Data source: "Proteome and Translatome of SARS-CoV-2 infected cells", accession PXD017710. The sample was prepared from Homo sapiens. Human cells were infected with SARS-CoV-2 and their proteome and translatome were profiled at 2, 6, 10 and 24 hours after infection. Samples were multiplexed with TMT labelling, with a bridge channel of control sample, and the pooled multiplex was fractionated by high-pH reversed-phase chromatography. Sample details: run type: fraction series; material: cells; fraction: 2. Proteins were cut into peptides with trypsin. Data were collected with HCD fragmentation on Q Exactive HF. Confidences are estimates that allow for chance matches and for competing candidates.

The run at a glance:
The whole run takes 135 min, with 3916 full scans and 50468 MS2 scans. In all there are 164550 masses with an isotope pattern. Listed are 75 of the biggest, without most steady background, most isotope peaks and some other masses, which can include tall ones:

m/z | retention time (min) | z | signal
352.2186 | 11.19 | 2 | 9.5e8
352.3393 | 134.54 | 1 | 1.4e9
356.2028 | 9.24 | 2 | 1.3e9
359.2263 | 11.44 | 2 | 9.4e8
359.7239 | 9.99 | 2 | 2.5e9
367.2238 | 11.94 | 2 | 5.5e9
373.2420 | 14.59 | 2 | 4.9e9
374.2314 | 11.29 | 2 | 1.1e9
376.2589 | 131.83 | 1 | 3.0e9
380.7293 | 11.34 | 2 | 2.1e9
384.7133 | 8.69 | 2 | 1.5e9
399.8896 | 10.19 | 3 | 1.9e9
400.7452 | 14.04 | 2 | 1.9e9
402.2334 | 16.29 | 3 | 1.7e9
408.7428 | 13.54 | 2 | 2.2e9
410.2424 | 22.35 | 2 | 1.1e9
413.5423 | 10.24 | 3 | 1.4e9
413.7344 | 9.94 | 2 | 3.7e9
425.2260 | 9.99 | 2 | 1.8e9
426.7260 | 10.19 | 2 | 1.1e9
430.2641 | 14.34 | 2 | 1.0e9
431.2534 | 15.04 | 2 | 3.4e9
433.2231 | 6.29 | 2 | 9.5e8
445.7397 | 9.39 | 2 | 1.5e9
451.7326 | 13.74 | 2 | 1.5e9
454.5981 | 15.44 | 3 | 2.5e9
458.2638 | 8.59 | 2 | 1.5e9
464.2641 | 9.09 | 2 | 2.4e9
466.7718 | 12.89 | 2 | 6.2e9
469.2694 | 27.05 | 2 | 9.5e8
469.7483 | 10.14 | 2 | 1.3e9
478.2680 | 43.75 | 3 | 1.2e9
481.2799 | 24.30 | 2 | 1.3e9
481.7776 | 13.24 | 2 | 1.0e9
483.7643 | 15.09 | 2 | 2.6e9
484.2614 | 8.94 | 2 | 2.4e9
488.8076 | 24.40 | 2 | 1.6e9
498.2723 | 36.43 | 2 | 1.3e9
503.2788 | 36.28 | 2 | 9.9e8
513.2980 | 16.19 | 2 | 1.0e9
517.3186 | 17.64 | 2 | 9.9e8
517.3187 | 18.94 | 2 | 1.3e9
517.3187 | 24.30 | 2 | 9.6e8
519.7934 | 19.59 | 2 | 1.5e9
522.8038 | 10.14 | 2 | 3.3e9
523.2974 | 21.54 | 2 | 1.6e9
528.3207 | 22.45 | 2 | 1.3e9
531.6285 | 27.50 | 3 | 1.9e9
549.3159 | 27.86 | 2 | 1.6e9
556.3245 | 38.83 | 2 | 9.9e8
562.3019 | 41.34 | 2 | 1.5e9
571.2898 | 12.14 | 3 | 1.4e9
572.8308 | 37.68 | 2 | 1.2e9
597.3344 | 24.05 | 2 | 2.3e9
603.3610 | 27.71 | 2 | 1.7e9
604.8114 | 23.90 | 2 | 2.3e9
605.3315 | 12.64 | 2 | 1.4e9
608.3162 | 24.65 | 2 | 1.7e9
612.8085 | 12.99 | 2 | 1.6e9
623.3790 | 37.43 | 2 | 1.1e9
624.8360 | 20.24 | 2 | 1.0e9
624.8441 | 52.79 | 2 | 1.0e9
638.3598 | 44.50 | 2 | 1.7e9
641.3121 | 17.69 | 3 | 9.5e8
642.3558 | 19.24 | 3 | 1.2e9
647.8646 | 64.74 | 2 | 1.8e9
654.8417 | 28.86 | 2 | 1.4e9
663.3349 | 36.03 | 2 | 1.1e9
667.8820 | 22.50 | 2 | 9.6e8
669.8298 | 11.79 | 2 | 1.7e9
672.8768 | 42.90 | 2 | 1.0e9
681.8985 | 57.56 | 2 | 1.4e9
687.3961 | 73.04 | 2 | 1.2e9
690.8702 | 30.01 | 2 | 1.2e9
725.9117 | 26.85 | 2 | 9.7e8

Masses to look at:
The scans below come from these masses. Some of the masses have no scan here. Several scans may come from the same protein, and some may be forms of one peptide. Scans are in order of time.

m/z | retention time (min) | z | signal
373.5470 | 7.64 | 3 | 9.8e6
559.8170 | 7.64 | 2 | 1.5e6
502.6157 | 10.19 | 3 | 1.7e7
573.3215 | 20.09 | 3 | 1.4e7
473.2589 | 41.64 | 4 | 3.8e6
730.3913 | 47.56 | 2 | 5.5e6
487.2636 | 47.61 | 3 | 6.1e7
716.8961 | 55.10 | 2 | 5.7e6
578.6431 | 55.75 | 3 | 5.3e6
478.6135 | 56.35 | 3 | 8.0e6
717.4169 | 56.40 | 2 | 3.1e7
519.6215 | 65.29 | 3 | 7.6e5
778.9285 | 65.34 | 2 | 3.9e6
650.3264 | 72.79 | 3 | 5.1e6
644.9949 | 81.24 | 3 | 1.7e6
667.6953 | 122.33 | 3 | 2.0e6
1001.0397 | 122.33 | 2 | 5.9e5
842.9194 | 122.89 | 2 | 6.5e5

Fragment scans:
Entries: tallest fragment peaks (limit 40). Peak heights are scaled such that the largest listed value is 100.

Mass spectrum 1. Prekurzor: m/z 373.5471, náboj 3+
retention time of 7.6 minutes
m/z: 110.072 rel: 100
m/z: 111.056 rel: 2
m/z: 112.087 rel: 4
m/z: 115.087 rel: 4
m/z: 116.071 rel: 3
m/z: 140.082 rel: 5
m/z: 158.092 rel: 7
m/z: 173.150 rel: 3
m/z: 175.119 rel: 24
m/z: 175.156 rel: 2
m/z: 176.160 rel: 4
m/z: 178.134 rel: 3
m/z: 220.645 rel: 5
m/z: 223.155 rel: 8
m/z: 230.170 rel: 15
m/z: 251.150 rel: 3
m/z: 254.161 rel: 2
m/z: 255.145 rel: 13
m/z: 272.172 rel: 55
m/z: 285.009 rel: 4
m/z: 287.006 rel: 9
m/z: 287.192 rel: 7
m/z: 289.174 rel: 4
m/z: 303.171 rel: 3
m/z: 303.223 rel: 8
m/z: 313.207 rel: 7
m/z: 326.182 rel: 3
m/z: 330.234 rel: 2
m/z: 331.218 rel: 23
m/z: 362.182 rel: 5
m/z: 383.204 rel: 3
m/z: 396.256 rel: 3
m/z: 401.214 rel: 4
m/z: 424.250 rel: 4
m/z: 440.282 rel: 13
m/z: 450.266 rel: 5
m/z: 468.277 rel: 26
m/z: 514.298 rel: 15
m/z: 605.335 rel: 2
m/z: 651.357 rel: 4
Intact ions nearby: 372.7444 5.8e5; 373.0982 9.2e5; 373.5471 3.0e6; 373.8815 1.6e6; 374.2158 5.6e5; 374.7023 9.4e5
Fragment annotation: 175.119 [y1], 272.172 [y2], 401.214 [y3], 514.298 [y4], 651.357 [y5], 326.182 [y5^2+], 331.218 [b1], 468.277 [b2], 605.335 [b3], 303.171 [b3^2+], 158.092 [y1-NH3], 254.161 [y2-H2O], 255.145 [y2-NH3], 383.204 [y3-H2O], 450.266 [b2-H2O], 303.223 [a1], 440.282 [a2], 223.155 [internal-HI-CO], 251.150 [internal-HI], 110.072 [Imm-H], 112.087 [Imm-R-NH3], 230.170 [cleaved tag]
Likeliest peptide: [TMT6plex]-THHIEPR 99%

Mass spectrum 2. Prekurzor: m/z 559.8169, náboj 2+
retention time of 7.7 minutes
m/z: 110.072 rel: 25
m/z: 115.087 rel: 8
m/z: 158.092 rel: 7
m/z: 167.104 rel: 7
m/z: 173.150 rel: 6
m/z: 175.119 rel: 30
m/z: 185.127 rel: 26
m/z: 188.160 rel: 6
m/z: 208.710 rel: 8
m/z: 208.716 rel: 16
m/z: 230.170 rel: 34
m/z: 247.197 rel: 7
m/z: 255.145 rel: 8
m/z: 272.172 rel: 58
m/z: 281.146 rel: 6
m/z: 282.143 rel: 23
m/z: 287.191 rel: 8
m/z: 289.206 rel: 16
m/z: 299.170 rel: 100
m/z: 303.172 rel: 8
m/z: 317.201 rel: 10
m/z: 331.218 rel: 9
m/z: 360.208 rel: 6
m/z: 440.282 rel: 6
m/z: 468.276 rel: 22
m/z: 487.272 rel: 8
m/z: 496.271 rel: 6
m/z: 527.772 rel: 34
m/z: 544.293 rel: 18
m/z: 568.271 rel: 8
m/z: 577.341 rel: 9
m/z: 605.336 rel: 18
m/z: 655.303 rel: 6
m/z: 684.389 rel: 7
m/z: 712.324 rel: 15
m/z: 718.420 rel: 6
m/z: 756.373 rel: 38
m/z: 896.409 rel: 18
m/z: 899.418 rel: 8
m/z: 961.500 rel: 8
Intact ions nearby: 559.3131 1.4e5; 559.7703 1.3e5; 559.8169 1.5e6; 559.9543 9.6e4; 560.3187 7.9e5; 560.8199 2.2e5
Same neutral mass as scan 1, in a different charge state and at about the same time. Recurring here: scan 1's b1, b2, b3, y1 and y2.
Fragment annotation: 175.119 [y1], 272.172 [y2], 331.218 [b1], 468.276 [b2], 605.336 [b3], 718.420 [b4], 158.092 [y1-NH3], 255.145 [y2-NH3], 440.282 [a2], 577.341 [a3], 110.072 [Imm-H], 230.170 [cleaved tag]
Likeliest peptide: [TMT6plex]-THHIEPR 99%

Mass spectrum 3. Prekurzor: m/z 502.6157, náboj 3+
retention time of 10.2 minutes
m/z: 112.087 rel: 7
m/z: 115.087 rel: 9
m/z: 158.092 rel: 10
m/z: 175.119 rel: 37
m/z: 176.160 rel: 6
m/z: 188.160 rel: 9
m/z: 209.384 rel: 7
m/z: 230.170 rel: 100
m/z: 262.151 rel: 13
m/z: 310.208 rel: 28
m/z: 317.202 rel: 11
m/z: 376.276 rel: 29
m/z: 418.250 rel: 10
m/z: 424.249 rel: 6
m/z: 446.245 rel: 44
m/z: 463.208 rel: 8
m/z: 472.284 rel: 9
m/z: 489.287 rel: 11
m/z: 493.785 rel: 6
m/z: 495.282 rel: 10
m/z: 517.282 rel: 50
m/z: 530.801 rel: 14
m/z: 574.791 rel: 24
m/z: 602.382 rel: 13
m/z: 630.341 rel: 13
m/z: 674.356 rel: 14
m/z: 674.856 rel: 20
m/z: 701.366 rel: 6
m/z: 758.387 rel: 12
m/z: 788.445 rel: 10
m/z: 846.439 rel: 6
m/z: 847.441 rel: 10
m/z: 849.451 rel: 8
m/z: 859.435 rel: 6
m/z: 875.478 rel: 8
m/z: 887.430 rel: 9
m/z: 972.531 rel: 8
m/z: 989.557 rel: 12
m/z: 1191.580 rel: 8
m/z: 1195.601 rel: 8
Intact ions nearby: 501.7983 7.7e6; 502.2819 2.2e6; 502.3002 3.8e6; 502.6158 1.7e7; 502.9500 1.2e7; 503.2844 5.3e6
Fragment annotation: 376.276 [y1], 310.208 [y3^2+], 989.557 [y7], 495.282 [y7^2+], 530.801 [y8^2+], 317.202 [b1], 446.245 [b2], 517.282 [b3], 701.366 [b5], 758.387 [b6], 887.430 [b7], 602.382 [y3-NH3], 788.445 [y5-NH3], 875.478 [y6-NH3], 972.531 [y7-NH3], 418.250 [a2], 489.287 [a3], 859.435 [a7], 112.087 [Imm-R-NH3], 230.170 [cleaved tag]
Likeliest peptide: [TMT6plex]-SEAPSGESRK[TMT6plex] 99%

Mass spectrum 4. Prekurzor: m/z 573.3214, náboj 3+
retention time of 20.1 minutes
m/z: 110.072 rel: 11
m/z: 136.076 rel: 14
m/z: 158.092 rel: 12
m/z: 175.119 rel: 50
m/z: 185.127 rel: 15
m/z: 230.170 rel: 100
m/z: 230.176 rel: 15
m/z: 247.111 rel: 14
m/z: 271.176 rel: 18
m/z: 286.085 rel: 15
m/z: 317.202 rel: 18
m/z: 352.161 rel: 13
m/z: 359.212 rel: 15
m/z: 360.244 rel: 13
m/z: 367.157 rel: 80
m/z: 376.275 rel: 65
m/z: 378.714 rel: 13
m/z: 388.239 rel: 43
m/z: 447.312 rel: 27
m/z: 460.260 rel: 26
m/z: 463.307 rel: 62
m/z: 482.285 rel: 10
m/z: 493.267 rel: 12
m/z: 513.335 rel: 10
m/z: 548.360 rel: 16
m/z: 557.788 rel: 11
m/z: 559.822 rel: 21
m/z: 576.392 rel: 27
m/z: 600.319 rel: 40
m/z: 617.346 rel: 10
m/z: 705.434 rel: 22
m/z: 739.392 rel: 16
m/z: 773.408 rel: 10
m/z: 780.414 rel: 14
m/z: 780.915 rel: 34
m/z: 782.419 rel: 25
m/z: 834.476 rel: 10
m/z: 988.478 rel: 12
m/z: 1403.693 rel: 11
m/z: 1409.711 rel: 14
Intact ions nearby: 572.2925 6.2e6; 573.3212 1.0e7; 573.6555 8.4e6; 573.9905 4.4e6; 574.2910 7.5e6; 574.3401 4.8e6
Fragment annotation: 376.275 [y1], 463.307 [y2], 576.392 [y3], 705.434 [y4], 834.476 [y5], 559.822 [y7^2+], 317.202 [b1], 388.239 [b2], 600.319 [b4], 378.714 [b5^2+], 739.392 [b5-NH3], 360.244 [a2], 230.170 [cleaved tag]
Likeliest peptide: [TMT6plex]-SAPDRQEEISK[TMT6plex] 99%

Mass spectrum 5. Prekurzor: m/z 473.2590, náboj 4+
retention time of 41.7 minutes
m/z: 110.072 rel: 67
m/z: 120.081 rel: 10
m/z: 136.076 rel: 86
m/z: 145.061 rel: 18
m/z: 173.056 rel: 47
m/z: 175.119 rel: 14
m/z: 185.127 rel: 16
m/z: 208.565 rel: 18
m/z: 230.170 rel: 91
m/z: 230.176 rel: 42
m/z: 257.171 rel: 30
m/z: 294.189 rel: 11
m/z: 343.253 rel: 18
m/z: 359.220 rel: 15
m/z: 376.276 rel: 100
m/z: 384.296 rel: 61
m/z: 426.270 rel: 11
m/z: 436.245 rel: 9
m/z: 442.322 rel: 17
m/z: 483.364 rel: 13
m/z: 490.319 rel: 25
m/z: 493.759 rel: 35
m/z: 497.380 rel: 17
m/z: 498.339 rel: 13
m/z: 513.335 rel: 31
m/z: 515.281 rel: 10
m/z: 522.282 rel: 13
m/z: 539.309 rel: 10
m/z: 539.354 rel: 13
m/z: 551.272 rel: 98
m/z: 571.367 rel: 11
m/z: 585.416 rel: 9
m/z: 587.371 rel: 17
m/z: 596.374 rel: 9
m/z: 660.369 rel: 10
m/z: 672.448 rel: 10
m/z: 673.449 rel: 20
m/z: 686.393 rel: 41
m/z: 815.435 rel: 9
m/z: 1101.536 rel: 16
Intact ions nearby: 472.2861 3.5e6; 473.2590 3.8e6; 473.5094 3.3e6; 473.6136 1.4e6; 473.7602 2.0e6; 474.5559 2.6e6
Fragment annotation: 376.276 [y1], 513.335 [y2], 257.171 [y2^2+], 436.245 [b5^2+], 493.759 [b6^2+], 1101.536 [b7], 551.272 [b7^2+], 596.374 [b3-NH3], 110.072 [Imm-H], 136.076 [Imm-Y], 230.170 [cleaved tag]
Likeliest peptide: [TMT6plex]-RNLEEDDYLHK[TMT6plex] 99%

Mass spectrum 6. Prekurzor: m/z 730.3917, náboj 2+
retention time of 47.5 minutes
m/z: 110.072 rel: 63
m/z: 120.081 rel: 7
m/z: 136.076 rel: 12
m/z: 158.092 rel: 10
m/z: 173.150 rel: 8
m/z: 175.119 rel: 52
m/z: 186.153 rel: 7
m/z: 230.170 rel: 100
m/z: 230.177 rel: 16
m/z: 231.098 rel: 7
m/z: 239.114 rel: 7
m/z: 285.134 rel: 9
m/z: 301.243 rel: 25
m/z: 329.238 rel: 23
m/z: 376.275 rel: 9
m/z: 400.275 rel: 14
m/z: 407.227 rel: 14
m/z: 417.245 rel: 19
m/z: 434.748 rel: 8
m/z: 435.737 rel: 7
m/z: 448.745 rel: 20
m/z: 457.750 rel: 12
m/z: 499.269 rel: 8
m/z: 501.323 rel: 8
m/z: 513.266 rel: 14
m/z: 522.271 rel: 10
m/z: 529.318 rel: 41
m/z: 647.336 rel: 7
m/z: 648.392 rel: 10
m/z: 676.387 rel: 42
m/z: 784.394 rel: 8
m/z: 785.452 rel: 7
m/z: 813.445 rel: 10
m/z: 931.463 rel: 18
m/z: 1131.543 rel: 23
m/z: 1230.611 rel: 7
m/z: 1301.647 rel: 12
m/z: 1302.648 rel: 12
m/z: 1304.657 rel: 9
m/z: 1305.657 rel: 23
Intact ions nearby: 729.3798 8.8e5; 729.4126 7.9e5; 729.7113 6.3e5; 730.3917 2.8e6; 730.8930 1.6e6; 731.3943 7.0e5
Fragment annotation: 175.119 [y1], 417.245 [y3], 647.336 [y5], 784.394 [y6], 931.463 [y7], 1131.543 [y9], 329.238 [b1], 400.275 [b2], 529.318 [b3], 676.387 [b4], 813.445 [b5], 407.227 [b5^2+], 457.750 [b6^2+], 522.271 [b7^2+], 158.092 [y1-NH3], 448.745 [b6-H2O^2+], 513.266 [b7-H2O^2+], 301.243 [a1], 501.323 [a3], 648.392 [a4], 785.452 [a5], 231.098 [internal-TE], 239.114 [internal-HT], 285.134 [internal-FH], 110.072 [Imm-H], 120.081 [Imm-F], 230.170 [cleaved tag]
Likeliest peptide: [TMT6plex]-VAEFHTELER 99%

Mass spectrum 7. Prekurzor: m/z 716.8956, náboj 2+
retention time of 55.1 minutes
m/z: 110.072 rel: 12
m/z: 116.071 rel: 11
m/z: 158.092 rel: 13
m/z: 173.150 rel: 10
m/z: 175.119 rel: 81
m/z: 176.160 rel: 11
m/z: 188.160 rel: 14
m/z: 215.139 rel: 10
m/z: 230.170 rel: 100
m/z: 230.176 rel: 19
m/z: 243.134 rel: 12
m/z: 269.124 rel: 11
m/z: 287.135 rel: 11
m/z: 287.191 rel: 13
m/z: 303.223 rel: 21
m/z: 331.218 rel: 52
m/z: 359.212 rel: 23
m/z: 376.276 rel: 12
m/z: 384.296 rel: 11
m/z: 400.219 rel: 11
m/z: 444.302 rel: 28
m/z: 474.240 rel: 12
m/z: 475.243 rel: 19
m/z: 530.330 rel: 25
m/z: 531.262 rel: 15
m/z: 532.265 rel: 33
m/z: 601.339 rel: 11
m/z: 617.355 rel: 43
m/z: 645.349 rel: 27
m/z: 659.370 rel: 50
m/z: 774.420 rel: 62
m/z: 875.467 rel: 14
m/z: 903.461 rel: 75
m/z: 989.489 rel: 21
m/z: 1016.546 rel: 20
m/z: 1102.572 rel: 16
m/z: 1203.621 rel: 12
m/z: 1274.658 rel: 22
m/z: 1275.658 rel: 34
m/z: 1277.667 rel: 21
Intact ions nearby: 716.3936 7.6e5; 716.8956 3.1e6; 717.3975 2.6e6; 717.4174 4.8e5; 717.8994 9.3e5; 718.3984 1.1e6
Fragment annotation: 175.119 [y1], 530.330 [y4], 659.370 [y5], 989.489 [y8], 1102.572 [y9], 331.218 [b1], 444.302 [b2], 774.420 [b5], 903.461 [b6], 1016.546 [b7], 158.092 [y1-NH3], 287.135 [y2-NH3], 400.219 [y3-NH3], 303.223 [a1], 875.467 [a6], 215.139 [internal-EI-CO], 243.134 [internal-EI], 230.170 [cleaved tag]
Likeliest peptide: [TMT6plex]-TISQDEILER 99%

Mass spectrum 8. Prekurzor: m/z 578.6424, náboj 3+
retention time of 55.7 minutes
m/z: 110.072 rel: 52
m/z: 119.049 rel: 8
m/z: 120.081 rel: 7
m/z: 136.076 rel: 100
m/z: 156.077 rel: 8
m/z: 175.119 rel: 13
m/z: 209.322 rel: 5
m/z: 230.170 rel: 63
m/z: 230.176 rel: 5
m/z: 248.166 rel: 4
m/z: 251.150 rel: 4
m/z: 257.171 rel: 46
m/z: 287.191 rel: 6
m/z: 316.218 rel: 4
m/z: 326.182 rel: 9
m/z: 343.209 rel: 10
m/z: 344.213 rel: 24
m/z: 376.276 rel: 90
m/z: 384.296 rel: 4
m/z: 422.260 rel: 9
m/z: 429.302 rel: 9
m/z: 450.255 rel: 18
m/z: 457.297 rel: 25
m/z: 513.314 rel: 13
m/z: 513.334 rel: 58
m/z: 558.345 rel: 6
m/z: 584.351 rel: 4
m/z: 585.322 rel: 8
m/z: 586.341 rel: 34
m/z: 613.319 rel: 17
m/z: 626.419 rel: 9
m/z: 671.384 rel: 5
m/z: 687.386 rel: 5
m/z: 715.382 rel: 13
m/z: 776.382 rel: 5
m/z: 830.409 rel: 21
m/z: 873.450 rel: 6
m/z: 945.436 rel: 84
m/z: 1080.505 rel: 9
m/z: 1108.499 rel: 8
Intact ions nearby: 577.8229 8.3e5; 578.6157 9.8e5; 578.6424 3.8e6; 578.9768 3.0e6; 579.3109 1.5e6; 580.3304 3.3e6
Relative to scan 5, this peptide measures about 156.10 Da lighter. The peaks in common include scan 5's y1, y2 and y2^2+. Moved by the same mass: scan 5's b7 to 945.436 (b6 here).
Fragment annotation: 376.276 [y1], 513.334 [y2], 257.171 [y2^2+], 626.419 [y3], 344.213 [b1], 457.297 [b2], 586.341 [b3], 715.382 [b4], 830.409 [b5], 945.436 [b6], 1108.499 [b7], 316.218 [a1], 429.302 [a2], 558.345 [a3], 687.386 [a4], 1080.505 [a7], 251.150 [internal-LH], 110.072 [Imm-H], 136.076 [Imm-Y], 230.170 [cleaved tag]
Likeliest peptide: [TMT6plex]-NLEEDDYLHK[TMT6plex] 99%

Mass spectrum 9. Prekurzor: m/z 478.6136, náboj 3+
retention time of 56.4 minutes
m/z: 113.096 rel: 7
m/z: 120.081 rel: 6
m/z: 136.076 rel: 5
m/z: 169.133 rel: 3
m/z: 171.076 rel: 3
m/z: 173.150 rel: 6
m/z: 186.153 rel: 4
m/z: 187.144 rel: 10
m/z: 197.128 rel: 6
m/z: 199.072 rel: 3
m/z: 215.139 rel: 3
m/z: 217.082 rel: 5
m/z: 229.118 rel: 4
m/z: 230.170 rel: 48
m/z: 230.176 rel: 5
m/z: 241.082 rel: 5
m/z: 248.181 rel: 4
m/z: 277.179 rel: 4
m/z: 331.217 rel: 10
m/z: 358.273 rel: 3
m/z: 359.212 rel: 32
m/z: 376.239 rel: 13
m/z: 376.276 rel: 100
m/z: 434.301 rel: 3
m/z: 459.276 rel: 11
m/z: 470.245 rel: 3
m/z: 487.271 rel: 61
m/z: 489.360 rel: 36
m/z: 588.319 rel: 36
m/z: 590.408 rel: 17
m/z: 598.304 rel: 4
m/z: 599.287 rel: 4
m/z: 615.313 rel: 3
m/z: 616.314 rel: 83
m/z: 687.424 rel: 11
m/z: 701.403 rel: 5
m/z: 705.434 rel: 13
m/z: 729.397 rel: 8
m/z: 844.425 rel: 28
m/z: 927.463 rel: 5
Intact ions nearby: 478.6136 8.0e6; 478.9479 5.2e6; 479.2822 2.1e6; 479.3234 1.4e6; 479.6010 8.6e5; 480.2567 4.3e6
Fragment annotation: 376.276 [y1], 489.360 [y2], 590.408 [y3], 705.434 [y4], 359.212 [b1], 487.271 [b2], 616.314 [b3], 729.397 [b4], 844.425 [b5], 687.424 [y4-H2O], 470.245 [b2-NH3], 598.304 [b3-H2O], 599.287 [b3-NH3], 927.463 [b6-H2O], 331.217 [a1], 459.276 [a2], 588.319 [a3], 701.403 [a4], 187.144 [internal-TL-CO], 197.128 [internal-TL-H2O], 199.072 [internal-DT-H2O], 215.139 [internal-TL], 217.082 [internal-DT], 229.118 [internal-LD], 230.170 [cleaved tag]
Likeliest peptide: [TMT6plex]-EQELDTLK[TMT6plex] 99%

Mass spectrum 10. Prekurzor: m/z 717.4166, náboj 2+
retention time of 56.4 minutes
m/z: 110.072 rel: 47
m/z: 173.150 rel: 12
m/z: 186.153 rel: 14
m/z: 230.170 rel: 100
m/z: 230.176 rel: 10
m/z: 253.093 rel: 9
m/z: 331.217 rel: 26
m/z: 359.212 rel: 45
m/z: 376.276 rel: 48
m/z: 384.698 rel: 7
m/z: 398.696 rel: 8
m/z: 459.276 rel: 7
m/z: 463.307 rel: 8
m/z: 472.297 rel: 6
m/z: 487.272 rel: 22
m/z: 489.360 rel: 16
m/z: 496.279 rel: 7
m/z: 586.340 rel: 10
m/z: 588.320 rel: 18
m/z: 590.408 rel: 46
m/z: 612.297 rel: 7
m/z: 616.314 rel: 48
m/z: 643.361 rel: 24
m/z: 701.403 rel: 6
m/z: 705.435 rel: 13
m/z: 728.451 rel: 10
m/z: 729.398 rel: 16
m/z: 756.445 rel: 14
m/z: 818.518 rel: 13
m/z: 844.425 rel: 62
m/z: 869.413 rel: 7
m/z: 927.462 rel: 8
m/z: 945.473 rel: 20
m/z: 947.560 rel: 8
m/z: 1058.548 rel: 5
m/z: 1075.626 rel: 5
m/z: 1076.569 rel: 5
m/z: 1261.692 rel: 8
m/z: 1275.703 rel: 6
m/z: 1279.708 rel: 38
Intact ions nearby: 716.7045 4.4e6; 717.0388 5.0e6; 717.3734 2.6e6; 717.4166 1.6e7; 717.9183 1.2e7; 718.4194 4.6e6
Same neutral mass as scan 9, at another charge and at about the same time. Recurring here: that scan's b2, b3, b4, b5, y1, y2, y3 and y4.
Fragment annotation: 376.276 [y1], 489.360 [y2], 590.408 [y3], 705.435 [y4], 818.518 [y5], 947.560 [y6], 1075.626 [y7], 359.212 [b1], 487.272 [b2], 616.314 [b3], 729.398 [b4], 844.425 [b5], 945.473 [b6], 1058.548 [b7], 927.462 [b6-H2O], 331.217 [a1], 459.276 [a2], 588.320 [a3], 701.403 [a4], 230.170 [cleaved tag]
Likeliest peptide: [TMT6plex]-EQELDTLK[TMT6plex] 99%

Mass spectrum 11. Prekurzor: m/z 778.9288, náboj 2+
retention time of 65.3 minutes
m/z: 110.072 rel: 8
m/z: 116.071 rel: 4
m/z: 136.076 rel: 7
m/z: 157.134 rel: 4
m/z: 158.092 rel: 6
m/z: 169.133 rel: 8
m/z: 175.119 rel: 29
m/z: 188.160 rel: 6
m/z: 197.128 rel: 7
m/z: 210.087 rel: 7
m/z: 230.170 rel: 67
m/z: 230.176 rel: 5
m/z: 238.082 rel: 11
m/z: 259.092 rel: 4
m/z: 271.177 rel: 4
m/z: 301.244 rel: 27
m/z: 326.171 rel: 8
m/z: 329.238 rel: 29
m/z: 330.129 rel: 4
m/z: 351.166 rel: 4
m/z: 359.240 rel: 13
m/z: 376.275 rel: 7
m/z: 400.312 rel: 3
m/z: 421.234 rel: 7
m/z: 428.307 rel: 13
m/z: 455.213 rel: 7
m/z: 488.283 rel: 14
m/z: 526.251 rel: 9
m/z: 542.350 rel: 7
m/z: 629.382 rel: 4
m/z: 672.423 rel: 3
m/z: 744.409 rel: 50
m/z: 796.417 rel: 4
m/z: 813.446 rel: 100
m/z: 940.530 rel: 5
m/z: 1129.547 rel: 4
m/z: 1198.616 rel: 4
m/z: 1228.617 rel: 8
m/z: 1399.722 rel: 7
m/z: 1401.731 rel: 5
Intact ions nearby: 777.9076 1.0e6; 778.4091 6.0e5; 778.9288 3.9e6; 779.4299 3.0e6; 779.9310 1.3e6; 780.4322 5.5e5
Fragment annotation: 175.119 [y1], 359.240 [y3], 488.283 [y4], 813.446 [y7], 1129.547 [y10], 1228.617 [y11], 329.238 [b1], 428.307 [b2], 542.350 [b3], 629.382 [b4], 744.409 [b5], 940.530 [b7], 1198.616 [b9], 158.092 [y1-NH3], 271.177 [y2-NH3], 796.417 [y7-NH3], 301.244 [a1], 400.312 [a2], 169.133 [internal-PV-CO], 197.128 [internal-PV], 259.092 [internal-EE], 326.171 [internal-PVE], 330.129 [internal-EEA], 455.213 [internal-PVEE], 526.251 [internal-PVEEA], 230.170 [cleaved tag]
Likeliest peptide: [TMT6plex]-VVNSDPVEEAIR 99%

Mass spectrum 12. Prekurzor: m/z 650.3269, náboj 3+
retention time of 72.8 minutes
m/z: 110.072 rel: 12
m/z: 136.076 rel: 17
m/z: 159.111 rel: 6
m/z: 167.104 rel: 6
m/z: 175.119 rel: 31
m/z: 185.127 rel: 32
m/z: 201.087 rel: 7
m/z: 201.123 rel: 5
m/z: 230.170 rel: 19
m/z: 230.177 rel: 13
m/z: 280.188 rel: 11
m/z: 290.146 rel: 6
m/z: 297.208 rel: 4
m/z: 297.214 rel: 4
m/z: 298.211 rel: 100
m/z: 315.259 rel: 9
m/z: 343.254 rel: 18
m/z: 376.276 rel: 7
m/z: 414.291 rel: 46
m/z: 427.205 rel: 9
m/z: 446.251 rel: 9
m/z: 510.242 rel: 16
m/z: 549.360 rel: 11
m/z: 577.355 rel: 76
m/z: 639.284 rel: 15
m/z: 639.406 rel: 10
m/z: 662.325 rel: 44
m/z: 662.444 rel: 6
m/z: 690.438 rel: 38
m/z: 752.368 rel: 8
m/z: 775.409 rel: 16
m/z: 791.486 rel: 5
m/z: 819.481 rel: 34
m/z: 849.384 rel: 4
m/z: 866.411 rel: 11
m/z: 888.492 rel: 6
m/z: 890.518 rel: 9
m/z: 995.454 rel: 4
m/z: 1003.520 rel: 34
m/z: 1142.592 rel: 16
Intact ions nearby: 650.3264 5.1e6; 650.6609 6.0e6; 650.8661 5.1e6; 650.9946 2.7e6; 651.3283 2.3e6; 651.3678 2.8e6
Fragment annotation: 175.119 [y1], 290.146 [y2], 427.205 [y3], 343.254 [b1], 414.291 [b2], 577.355 [b3], 690.438 [b4], 819.481 [b5], 890.518 [b6], 510.242 [y4-CH4SO], 639.284 [y5-CH4SO], 752.368 [y6-CH4SO], 866.411 [y7-CH4SO], 995.454 [y8-CH4SO], 315.259 [a1], 549.360 [a3], 662.444 [a4], 791.486 [a5], 201.087 [internal-EA], 110.072 [Imm-H], 136.076 [Imm-Y], 230.170 [cleaved tag]
Likeliest peptide: [TMT6plex]-IAYLEAENLEM[Oxidation]HDR 99%

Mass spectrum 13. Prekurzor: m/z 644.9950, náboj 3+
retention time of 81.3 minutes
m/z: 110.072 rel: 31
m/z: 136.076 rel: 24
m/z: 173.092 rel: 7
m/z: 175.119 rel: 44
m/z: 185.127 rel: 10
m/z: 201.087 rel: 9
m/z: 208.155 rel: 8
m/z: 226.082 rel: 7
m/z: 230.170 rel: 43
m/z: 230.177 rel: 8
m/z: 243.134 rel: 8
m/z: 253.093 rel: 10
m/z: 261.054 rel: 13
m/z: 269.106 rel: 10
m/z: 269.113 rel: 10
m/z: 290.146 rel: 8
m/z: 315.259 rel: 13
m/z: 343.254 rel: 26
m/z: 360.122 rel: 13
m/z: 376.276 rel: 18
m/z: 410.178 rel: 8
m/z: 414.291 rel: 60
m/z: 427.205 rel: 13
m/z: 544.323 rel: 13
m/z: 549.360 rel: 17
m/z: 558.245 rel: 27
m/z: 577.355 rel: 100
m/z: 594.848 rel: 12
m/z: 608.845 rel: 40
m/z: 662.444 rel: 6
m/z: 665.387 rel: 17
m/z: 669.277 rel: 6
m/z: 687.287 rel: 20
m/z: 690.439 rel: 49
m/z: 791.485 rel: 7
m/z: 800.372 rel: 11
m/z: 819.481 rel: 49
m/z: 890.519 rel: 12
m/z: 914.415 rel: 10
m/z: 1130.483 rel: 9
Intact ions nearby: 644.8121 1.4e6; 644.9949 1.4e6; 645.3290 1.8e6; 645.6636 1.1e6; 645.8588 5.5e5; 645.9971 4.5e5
Relative to scan 12, the neutral mass is about 16.00 Da lighter. Recurring here: that scan's b2, b3, b4, b5, b6, y1, y2 and y3.
Fragment annotation: 175.119 [y1], 290.146 [y2], 427.205 [y3], 558.245 [y4], 687.287 [y5], 800.372 [y6], 914.415 [y7], 343.254 [b1], 414.291 [b2], 577.355 [b3], 690.439 [b4], 819.481 [b5], 890.519 [b6], 410.178 [y3-NH3], 669.277 [y5-H2O], 315.259 [a1], 549.360 [a3], 662.444 [a4], 791.485 [a5], 173.092 [internal-EA-CO], 201.087 [internal-EA], 243.134 [internal-LE], 253.093 [internal-HD], 269.106 [internal-MH], 110.072 [Imm-H], 136.076 [Imm-Y], 230.170 [cleaved tag]
Likeliest peptide: [TMT6plex]-IAYLEAENLEMHDR 99%

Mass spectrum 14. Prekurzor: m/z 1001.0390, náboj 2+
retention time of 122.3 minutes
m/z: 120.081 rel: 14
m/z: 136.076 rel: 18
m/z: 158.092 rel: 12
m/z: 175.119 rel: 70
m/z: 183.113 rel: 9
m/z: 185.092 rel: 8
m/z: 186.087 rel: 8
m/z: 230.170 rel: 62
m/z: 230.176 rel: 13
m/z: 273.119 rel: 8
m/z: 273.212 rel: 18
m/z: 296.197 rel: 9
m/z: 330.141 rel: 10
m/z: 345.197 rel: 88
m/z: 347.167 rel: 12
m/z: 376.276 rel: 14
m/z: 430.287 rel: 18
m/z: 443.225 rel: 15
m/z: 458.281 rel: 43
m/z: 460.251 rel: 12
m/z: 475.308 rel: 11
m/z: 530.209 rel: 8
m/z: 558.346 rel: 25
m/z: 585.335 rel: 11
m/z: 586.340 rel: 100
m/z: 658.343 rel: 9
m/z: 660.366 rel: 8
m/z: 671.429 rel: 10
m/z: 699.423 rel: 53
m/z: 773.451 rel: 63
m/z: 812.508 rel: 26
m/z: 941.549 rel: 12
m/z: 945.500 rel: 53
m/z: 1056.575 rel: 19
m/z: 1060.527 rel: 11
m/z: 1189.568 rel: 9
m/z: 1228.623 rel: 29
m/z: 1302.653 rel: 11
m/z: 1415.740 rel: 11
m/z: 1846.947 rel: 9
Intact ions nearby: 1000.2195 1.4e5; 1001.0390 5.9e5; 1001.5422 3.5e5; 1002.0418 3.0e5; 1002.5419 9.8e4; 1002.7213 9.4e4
Fragment annotation: 175.119 [y1], 347.167 [y3], 460.251 [y4], 660.366 [y6], 773.451 [y7], 945.500 [y9], 1060.527 [y10], 1189.568 [y11], 1302.653 [y12], 1415.740 [y13], 345.197 [b1], 458.281 [b2], 586.340 [b3], 699.423 [b4], 812.508 [b5], 941.549 [b6], 1056.575 [b7], 1228.623 [b9], 158.092 [y1-NH3], 273.119 [y2-NH3], 330.141 [y3-NH3], 443.225 [y4-NH3], 430.287 [a2], 558.346 [a3], 671.429 [a4], 230.170 [cleaved tag]
Likeliest peptide: [TMT6plex]-DLQLLEDGDLTVIGDR 99%

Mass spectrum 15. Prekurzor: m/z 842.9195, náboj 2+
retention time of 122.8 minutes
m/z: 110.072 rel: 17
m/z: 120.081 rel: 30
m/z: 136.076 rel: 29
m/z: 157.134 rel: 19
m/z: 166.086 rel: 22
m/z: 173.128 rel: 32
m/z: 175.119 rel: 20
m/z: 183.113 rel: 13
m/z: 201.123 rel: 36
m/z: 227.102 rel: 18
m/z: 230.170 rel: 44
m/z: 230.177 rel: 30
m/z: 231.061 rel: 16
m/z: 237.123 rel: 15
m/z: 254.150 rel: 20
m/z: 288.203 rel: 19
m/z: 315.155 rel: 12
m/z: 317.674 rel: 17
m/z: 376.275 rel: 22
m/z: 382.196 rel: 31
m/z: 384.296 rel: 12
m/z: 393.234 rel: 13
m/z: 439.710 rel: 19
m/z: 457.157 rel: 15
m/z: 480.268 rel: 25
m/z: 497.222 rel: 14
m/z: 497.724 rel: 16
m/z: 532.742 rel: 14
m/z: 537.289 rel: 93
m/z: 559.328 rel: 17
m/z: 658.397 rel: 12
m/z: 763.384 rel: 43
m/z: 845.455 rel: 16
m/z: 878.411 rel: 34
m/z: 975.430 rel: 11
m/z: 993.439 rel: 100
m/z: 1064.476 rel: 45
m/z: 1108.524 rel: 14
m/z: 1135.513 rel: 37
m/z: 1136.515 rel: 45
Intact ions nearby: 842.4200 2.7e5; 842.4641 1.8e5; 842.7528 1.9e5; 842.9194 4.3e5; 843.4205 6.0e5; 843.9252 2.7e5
Fragment annotation: 166.086 [y1], 237.123 [y2], 393.234 [b1], 480.268 [b2], 537.289 [b3], 763.384 [b5], 878.411 [b6], 993.439 [b7], 1064.476 [b8], 1135.513 [b9], 975.430 [b7-H2O], 173.128 [internal-IS-CO], 183.113 [internal-IS-H2O], 201.123 [internal-IS], 227.102 [internal-PE], 231.061 [internal-DD], 457.157 [internal-PEDD], 120.081 [Imm-F], 136.076 [Imm-Y], 230.170 [cleaved tag], 1136.515 [b9 M+1]
Likeliest peptide: [TMT6plex]-YSGPEDDAAISLAF 99%

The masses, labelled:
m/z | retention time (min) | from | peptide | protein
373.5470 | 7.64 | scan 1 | [TMT6plex]-THHIEPR | EHHADH
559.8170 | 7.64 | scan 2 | [TMT6plex]-THHIEPR | EHHADH
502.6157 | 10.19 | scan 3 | [TMT6plex]-SEAPSGESRK[TMT6plex] | EIF3CL (or a close relative)
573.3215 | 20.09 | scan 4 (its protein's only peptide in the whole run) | [TMT6plex]-SAPDRQEEISK[TMT6plex] | AGO2 (rests on one peptide)
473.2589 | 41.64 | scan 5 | [TMT6plex]-RNLEEDDYLHK[TMT6plex] | STEAP1
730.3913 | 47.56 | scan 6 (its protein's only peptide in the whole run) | [TMT6plex]-VAEFHTELER | PSMD8 (rests on one peptide)
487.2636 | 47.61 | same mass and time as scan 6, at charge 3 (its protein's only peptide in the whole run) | [TMT6plex]-VAEFHTELER | PSMD8 (rests on one peptide)
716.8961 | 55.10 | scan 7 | [TMT6plex]-TISQDEILER | EHHADH
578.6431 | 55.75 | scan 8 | [TMT6plex]-NLEEDDYLHK[TMT6plex] | STEAP1
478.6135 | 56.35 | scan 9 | [TMT6plex]-EQELDTLK[TMT6plex] | TOP2A
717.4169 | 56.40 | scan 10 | [TMT6plex]-EQELDTLK[TMT6plex] | TOP2A
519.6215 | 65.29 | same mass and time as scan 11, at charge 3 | [TMT6plex]-VVNSDPVEEAIR | EHHADH
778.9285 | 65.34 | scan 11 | [TMT6plex]-VVNSDPVEEAIR | EHHADH
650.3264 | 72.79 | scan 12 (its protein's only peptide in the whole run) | [TMT6plex]-IAYLEAENLEM[Oxidation]HDR | TUFT1 (rests on one peptide)
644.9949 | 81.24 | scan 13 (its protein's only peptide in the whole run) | [TMT6plex]-IAYLEAENLEMHDR | TUFT1 (rests on one peptide)
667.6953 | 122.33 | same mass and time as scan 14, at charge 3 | [TMT6plex]-DLQLLEDGDLTVIGDR | ABCC4
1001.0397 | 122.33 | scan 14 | [TMT6plex]-DLQLLEDGDLTVIGDR | ABCC4
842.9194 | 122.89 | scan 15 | [TMT6plex]-YSGPEDDAAISLAF | TOP2A

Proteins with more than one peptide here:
- Scans 1, 2, 7 and 11: 3 peptides of Peroxisomal bifunctional enzyme (EHHADH, Q08426). These scans cover residues 172-183 and 606-622 of its 723 residues.
- Scans 5 and 8: 2 peptides of STEAP1 protein (STEAP1, Q9UHE8). These scans cover residues 20-30 of its 339 residues.
- Scans 9, 10 and 15: 2 peptides of DNA topoisomerase 2-alpha (TOP2A, P11388). These scans cover residues 640-653 and 1152-1159 of its 1531 residues.